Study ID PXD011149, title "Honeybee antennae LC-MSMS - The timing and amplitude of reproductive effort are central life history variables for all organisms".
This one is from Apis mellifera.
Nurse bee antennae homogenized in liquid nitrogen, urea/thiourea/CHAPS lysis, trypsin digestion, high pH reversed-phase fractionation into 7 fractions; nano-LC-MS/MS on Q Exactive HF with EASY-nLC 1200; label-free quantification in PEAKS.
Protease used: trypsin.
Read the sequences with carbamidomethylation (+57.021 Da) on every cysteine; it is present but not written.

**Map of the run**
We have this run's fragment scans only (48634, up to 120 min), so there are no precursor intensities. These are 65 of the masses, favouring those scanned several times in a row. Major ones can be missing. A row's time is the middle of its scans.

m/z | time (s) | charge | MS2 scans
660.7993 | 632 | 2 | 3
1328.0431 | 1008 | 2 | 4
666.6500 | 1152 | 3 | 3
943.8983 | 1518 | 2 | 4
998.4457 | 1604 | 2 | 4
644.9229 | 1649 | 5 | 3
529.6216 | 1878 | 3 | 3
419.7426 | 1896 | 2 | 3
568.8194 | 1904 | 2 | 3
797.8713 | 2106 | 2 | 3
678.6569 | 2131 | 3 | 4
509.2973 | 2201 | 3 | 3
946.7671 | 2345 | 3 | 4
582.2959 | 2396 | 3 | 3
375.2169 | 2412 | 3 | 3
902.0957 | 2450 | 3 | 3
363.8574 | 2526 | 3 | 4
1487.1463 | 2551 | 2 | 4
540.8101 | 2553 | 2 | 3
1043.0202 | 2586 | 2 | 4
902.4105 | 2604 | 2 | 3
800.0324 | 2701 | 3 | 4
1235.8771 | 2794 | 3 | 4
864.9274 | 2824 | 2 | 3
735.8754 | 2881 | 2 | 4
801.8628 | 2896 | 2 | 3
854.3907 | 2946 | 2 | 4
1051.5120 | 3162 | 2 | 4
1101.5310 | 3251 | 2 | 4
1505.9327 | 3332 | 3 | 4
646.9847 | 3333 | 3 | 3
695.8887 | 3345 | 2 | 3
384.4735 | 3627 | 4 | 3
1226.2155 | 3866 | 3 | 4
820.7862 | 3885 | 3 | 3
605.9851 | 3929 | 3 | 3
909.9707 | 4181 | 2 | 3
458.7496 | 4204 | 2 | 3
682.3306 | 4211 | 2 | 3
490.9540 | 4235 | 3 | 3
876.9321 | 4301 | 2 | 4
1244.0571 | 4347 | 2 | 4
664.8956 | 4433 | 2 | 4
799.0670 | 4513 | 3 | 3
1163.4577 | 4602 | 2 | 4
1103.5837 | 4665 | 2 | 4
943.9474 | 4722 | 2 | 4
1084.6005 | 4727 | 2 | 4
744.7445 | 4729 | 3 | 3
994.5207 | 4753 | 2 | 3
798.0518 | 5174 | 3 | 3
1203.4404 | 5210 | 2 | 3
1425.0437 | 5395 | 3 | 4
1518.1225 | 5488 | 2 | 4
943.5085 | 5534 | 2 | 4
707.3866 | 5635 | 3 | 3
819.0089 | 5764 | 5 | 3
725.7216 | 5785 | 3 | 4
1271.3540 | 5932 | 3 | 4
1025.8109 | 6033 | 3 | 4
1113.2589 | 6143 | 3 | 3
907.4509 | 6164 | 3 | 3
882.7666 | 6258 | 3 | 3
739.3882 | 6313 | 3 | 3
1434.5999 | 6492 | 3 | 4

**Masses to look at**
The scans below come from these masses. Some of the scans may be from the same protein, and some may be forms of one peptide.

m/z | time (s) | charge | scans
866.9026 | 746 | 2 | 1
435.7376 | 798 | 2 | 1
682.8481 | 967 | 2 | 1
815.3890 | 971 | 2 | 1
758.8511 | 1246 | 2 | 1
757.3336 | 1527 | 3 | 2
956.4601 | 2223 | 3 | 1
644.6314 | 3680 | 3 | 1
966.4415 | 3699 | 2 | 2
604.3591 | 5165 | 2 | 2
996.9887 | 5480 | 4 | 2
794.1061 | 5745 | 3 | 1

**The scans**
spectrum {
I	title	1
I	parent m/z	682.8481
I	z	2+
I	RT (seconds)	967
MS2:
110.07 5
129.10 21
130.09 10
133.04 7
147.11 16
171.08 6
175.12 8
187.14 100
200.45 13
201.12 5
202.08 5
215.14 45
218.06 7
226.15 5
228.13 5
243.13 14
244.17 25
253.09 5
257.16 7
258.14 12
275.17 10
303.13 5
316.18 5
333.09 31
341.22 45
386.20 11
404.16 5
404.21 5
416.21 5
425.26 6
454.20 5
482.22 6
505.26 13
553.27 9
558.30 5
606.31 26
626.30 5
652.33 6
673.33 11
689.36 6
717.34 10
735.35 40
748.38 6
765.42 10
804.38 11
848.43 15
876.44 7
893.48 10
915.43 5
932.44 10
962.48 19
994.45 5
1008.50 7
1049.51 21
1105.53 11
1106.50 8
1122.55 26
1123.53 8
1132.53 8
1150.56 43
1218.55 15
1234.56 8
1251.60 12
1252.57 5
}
Plausible peptides:
#1 TLTSNIETTEQK [0.99]
Protein: Zinc finger protein on ecdysone puffs isoform X1 (LOC408565, A0A7M7R4I6)
Peak labels:
147.11	y1
275.17	y2
404.21	y3
505.26	y4
606.31	y5
735.35	y6
848.43	y7
962.48	y8
1049.51	y9
1150.56	y10
215.14	b2
316.18	b3
129.10	y1-18
130.09	y1-17
257.16	y2-18
258.14	y2-17
386.20	y3-18
717.34	y6-18
416.21	y7-17^2+
187.14	a2
202.08	int. SN
228.13	int. NI
243.13	int. IE
303.13	int. TSN

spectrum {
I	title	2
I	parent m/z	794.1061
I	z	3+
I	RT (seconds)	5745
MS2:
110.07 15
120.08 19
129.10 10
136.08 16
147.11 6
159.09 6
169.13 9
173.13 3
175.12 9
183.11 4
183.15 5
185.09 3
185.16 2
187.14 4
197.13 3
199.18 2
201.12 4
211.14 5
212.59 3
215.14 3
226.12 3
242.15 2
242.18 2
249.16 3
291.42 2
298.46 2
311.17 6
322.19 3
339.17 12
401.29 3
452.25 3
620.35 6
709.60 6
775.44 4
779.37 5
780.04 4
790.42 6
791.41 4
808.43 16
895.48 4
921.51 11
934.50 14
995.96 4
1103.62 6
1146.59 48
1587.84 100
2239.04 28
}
Plausible peptides:
#1 LAHTGQSILVTLPDSQVAQVFR [0.90]
Protein: Cytosolic Fe-S cluster assembly factor NUBP2 homolog (LOC410516, A0A7M7TF34)
Peak labels:
175.12	y1
620.35	y5
934.50	y8
1146.59	y10
322.19	b3
808.43	b8
921.51	b9
339.17	b7-18^2+
790.42	b8-18
791.41	b8-17
452.25	b9-18^2+
1103.62	b11-18
110.07	imm. H
120.08	imm. F

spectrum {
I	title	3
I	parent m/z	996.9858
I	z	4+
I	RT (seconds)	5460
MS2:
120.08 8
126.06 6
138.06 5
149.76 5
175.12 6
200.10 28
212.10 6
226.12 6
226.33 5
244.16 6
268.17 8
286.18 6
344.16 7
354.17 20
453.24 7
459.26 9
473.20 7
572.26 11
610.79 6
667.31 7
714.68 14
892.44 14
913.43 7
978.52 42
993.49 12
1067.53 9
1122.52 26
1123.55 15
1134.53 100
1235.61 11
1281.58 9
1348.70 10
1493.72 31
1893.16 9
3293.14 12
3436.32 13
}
Plausible peptides:
#1 SQQEVQPQQVPSLLSLGNNFSGPGPNFPNQQNFSSGR [0.60]
Protein: Zinc finger protein on ecdysone puffs isoform X1 (LOC408565, A0A7M7R4I6), if the peptide is right
Peak labels:
175.12	y1
667.31	y6
1134.53	y10
1281.58	y11
344.16	b3
473.20	b4
572.26	b5
212.10	int. GPG
354.17	int. QPQ
453.24	int. VQPQ
120.08	imm. F

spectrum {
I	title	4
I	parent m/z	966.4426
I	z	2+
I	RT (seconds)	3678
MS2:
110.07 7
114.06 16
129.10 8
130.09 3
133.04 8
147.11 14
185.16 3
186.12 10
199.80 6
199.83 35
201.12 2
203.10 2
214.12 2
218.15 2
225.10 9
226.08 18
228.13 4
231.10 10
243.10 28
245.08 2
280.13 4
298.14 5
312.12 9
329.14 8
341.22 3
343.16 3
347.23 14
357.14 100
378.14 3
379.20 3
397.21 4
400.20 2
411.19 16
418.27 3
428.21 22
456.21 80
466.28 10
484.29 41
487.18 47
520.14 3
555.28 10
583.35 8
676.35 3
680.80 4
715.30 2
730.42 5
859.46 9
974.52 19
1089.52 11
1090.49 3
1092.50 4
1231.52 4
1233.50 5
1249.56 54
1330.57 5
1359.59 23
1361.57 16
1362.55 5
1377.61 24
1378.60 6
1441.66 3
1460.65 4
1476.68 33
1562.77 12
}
Plausible peptides:
#1 [+42.0106]-AENVVQCDDEFVHSIK [0.99]
Protein: Ubiquitin carboxyl-terminal hydrolase MINDY (LOC412828, A0A7M7R8S6)
Peak labels:
147.11	y1
347.23	y3
484.29	y4
583.35	y5
730.42	y6
859.46	y7
1089.52	y9
1249.56	y10
1377.61	y11
1476.68	y12
114.06	b1
243.10	b2
357.14	b3
456.21	b4
555.28	b5
129.10	y1-18
130.09	y1-17
466.28	y4-18
1359.59	y11-18
680.80	y11-17^2+
329.14	a3
428.21	a4
186.12	int. NV-28
201.12	int. SI
214.12	int. NV
225.10	int. HS
228.13	int. VQ
245.08	int. DE
343.16	int. ENV
520.14	int. CDDE
110.07	imm. H
133.04	imm. C(cam)

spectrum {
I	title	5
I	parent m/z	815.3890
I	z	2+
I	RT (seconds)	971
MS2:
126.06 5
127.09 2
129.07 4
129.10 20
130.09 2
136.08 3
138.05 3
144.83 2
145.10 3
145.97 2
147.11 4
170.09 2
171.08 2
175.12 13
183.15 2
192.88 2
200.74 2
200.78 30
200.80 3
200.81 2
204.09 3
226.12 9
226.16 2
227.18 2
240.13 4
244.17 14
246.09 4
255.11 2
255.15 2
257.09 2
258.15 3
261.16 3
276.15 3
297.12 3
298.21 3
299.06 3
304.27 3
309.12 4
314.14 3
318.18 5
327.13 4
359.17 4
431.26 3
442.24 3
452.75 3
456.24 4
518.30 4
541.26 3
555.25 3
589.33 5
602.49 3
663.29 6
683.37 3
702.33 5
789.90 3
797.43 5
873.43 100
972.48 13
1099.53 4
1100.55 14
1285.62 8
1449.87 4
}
Plausible peptides:
#1 ESQGQQVPITEEER [0.90]
Protein: Presenilin (LOC413169, A0A7M7R8A0)
Peak labels:
175.12	y1
663.29	y5
873.43	y7
972.48	y8
1100.55	y9
1285.62	y11
327.13	b3-18
314.14	int. QGQ

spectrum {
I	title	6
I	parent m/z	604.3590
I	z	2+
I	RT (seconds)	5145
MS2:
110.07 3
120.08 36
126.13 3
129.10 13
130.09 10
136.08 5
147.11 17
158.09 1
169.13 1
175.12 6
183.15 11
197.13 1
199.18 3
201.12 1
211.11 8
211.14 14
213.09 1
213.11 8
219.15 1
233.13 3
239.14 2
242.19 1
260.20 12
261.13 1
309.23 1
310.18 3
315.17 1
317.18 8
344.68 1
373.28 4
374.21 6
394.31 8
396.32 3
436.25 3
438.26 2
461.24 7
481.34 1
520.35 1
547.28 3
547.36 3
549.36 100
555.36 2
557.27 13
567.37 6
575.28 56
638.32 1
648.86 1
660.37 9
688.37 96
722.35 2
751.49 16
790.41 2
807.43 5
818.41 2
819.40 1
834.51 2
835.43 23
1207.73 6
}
Plausible peptides: unknown

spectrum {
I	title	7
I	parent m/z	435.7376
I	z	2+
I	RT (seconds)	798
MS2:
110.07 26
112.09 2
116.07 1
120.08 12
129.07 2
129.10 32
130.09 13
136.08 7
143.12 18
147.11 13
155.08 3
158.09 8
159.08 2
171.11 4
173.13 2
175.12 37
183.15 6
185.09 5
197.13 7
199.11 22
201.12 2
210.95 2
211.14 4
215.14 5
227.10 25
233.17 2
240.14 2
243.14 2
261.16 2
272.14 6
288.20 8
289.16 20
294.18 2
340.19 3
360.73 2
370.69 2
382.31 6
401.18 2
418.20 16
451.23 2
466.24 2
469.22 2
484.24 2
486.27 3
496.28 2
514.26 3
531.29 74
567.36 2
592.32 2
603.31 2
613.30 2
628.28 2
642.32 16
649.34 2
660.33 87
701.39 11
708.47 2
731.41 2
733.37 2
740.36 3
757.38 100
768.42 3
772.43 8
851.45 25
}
Plausible peptides:
#1 IPEIENR [0.99]
Protein: Ubiquitin carboxyl-terminal hydrolase MINDY (LOC412828, A0A7M7R8S6)
Peak labels:
175.12	y1
289.16	y2
418.20	y3
531.29	y4
660.33	y5
757.38	y6
211.14	b2
340.19	b3
158.09	y1-17
272.14	y2-17
401.18	y3-17
514.26	y4-17
642.32	y5-18
740.36	y6-17
370.69	y6-17^2+
183.15	a2
199.11	int. PE-28
215.14	int. EI-28
227.10	int. PE
243.14	int. EI
112.09	imm. R-17

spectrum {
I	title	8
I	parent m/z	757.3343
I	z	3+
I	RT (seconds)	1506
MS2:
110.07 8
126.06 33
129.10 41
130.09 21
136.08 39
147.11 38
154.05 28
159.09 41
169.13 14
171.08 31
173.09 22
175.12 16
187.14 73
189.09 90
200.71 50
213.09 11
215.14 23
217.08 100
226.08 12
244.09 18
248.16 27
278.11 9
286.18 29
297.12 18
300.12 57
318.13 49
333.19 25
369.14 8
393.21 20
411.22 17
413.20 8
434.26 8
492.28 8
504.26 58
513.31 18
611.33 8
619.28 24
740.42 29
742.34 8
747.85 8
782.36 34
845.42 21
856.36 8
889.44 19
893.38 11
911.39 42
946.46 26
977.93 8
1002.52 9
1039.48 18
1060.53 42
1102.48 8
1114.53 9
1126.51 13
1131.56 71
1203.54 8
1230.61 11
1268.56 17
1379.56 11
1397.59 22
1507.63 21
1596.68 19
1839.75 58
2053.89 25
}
Plausible peptides:
#1 SETIENAQENDKEYDGNWK [0.99]
Protein: Zinc finger protein on ecdysone puffs isoform X1 (LOC408565, A0A7M7R4I6)
Peak labels:
147.11	y1
333.19	y2
504.26	y4
619.28	y5
782.36	y6
911.39	y7
1039.48	y8
1268.56	y10
1397.59	y11
1596.68	y13
1839.75	y15
2053.89	y17
217.08	b2
318.13	b3
129.10	y1-18
130.09	y1-17
893.38	y7-18
1379.56	y11-18
1507.63	y12-18
300.12	b3-18
413.20	b4-18
856.36	b8-17
189.09	a2
187.14	int. TI-28
215.14	int. TI
226.08	int. EN-18
244.09	int. EN
136.08	imm. Y
159.09	imm. W

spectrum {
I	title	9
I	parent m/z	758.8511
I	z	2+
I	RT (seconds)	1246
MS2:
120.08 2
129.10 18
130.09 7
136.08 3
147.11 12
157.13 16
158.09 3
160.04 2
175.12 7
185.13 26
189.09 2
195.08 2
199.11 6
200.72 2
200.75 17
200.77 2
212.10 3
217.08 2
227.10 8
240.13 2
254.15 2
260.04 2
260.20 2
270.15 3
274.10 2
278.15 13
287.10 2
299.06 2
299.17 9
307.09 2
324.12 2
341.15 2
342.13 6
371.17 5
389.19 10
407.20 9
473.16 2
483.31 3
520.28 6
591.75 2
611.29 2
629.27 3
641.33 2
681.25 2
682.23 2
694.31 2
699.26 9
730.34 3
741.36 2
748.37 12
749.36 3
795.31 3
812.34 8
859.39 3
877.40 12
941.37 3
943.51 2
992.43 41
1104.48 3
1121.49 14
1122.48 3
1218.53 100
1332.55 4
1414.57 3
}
Plausible peptides:
#1 IANPEDENNIEMK [0.99]
Protein: Zinc finger protein on ecdysone puffs isoform X1 (LOC408565, A0A7M7R4I6)
Peak labels:
147.11	y1
278.15	y2
407.20	y3
520.28	y4
748.37	y6
877.40	y7
992.43	y8
1121.49	y9
1218.53	y10
185.13	b2
299.17	b3
129.10	y1-18
130.09	y1-17
389.19	y3-18
859.39	y7-18
157.13	a2
199.11	int. PE-28
212.10	int. NP
227.10	int. PE
324.12	int. PED-18
341.15	int. NPE
342.13	int. PED
699.26	int. PEDENN

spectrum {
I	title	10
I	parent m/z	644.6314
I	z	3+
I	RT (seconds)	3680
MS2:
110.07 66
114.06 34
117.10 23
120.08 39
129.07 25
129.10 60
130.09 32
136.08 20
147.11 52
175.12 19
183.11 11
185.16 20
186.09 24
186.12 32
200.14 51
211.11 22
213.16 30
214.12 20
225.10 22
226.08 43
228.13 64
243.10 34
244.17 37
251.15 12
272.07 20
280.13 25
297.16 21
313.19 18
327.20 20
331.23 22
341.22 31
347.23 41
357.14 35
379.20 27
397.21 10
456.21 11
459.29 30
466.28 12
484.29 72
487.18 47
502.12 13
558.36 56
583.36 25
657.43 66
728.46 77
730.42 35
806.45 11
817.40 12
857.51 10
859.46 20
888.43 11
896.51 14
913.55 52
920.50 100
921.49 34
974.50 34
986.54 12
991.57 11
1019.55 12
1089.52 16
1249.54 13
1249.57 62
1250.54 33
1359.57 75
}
The same neutral mass as scan 4, at another charge and at about the same time. The peaks in common include that scan's y1, y3, y4, y5, y6, y7, y9 and y10.
Plausible peptides:
#1 [+42.0106]-AENVVQCDDEFVHSIK [0.99]
Protein: Ubiquitin carboxyl-terminal hydrolase MINDY (LOC412828, A0A7M7R8S6)
Peak labels:
147.11	y1
347.23	y3
484.29	y4
583.36	y5
730.42	y6
859.46	y7
974.50	y8
1089.52	y9
1249.54	y10
114.06	b1
243.10	b2
357.14	b3
456.21	b4
129.10	y1-18
130.09	y1-17
466.28	y4-18
313.19	int. NVV
327.20	int. VVQ
110.07	imm. H
120.08	imm. F
Further peaks fit a co-eluting peptide: NLLLHSAGGGVGQAVVQLAK (3+), giving b2 228.13, y3 331.23, b3 341.22, y4 459.29, y5 558.36, y6 657.43, y7 728.46, b8 806.45, b10 920.50

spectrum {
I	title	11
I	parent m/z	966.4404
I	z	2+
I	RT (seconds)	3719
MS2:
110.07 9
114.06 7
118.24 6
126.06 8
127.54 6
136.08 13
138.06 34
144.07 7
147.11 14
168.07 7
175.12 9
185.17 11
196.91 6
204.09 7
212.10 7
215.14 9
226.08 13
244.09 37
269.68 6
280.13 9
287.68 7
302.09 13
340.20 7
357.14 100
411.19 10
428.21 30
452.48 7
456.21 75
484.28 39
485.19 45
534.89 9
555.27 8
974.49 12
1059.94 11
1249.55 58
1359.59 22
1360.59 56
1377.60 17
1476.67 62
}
Same precursor as scan 4. Recurring here: scan 4's b3, b4, b5, y1, y4, y10, y11 and y12.
Plausible peptides:
#1 [+42.0106]-AENVVQCDDEFVHSIK [0.99]
Protein: Ubiquitin carboxyl-terminal hydrolase MINDY (LOC412828, A0A7M7R8S6)
Peak labels:
147.11	y1
484.28	y4
974.49	y8
1249.55	y10
1377.60	y11
1476.67	y12
114.06	b1
357.14	b3
456.21	b4
555.27	b5
1359.59	y11-18
1360.59	y11-17
428.21	a4
226.08	int. EN-18
244.09	int. EN
110.07	imm. H

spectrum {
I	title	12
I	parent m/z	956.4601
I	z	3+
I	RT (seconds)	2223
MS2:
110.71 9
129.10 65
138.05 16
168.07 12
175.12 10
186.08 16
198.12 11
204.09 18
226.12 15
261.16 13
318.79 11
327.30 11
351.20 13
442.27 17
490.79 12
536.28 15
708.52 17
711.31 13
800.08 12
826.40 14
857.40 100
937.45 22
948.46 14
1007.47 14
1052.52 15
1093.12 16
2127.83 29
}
Plausible peptides: none found

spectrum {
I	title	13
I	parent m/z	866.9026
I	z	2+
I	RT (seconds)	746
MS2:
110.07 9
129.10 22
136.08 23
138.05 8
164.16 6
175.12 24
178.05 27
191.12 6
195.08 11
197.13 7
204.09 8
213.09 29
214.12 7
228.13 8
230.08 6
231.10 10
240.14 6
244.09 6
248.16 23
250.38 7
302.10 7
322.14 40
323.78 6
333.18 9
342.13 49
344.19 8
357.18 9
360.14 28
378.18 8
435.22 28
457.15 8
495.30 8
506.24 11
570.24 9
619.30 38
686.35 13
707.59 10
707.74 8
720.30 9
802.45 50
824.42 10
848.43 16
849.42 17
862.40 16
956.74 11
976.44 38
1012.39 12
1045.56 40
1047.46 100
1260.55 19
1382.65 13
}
Plausible peptides:
#1 ETEINVANNENQETK [0.99]
Protein: Ubiquitin carboxyl-terminal hydrolase MINDY (LOC412828, A0A7M7R8S6)
Peak labels:
248.16	y2
619.30	y5
862.40	y7
976.44	y8
1047.46	y9
231.10	b2
360.14	b3
686.35	b6
129.10	y1-18
213.09	b2-18
342.13	b3-18
570.24	b5-17
357.18	int. EIN

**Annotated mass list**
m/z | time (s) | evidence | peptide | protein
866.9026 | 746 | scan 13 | ETEINVANNENQETK | Ubiquitin carboxyl-terminal hydrolase MINDY (A0A7M7R8S6)
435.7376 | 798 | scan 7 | IPEIENR | Ubiquitin carboxyl-terminal hydrolase MINDY (A0A7M7R8S6)
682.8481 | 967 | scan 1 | TLTSNIETTEQK | Zinc finger protein on ecdysone puffs isoform X1 (A0A7M7R4I6)
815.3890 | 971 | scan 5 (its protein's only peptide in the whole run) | ESQGQQVPITEEER | Presenilin (A0A7M7R8A0) (rests on one peptide)
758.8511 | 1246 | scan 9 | IANPEDENNIEMK | Zinc finger protein on ecdysone puffs isoform X1 (A0A7M7R4I6)
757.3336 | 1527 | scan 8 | SETIENAQENDKEYDGNWK | Zinc finger protein on ecdysone puffs isoform X1 (A0A7M7R4I6)
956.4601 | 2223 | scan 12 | unlabelled | -
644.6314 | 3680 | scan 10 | [+42.0106]-AENVVQCDDEFVHSIK | Ubiquitin carboxyl-terminal hydrolase MINDY (A0A7M7R8S6)
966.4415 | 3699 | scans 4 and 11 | [+42.0106]-AENVVQCDDEFVHSIK | Ubiquitin carboxyl-terminal hydrolase MINDY (A0A7M7R8S6)
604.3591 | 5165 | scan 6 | unlabelled | -
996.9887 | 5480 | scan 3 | SQQEVQPQQVPSLLSLGNNFSGPGPNFPNQQNFSSGR (uncertain) | Zinc finger protein on ecdysone puffs isoform X1 (A0A7M7R4I6), if the peptide is right
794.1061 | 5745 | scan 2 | LAHTGQSILVTLPDSQVAQVFR | Cytosolic Fe-S cluster assembly factor NUBP2 homolog (A0A7M7TF34)

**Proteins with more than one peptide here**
- Scans 1, 8 and 9: 3 peptides of Zinc finger protein on ecdysone puffs isoform X1 (LOC408565, A0A7M7R4I6). These scans cover residues 585-596, 601-619 and 623-635 of its 760 residues. Scan 3 may belong here too.
- Scans 4, 7, 10, 11 and 13: 3 peptides of Ubiquitin carboxyl-terminal hydrolase MINDY (LOC412828, A0A7M7R8S6). These scans cover residues 2-17 and 133-154 of its 469 residues.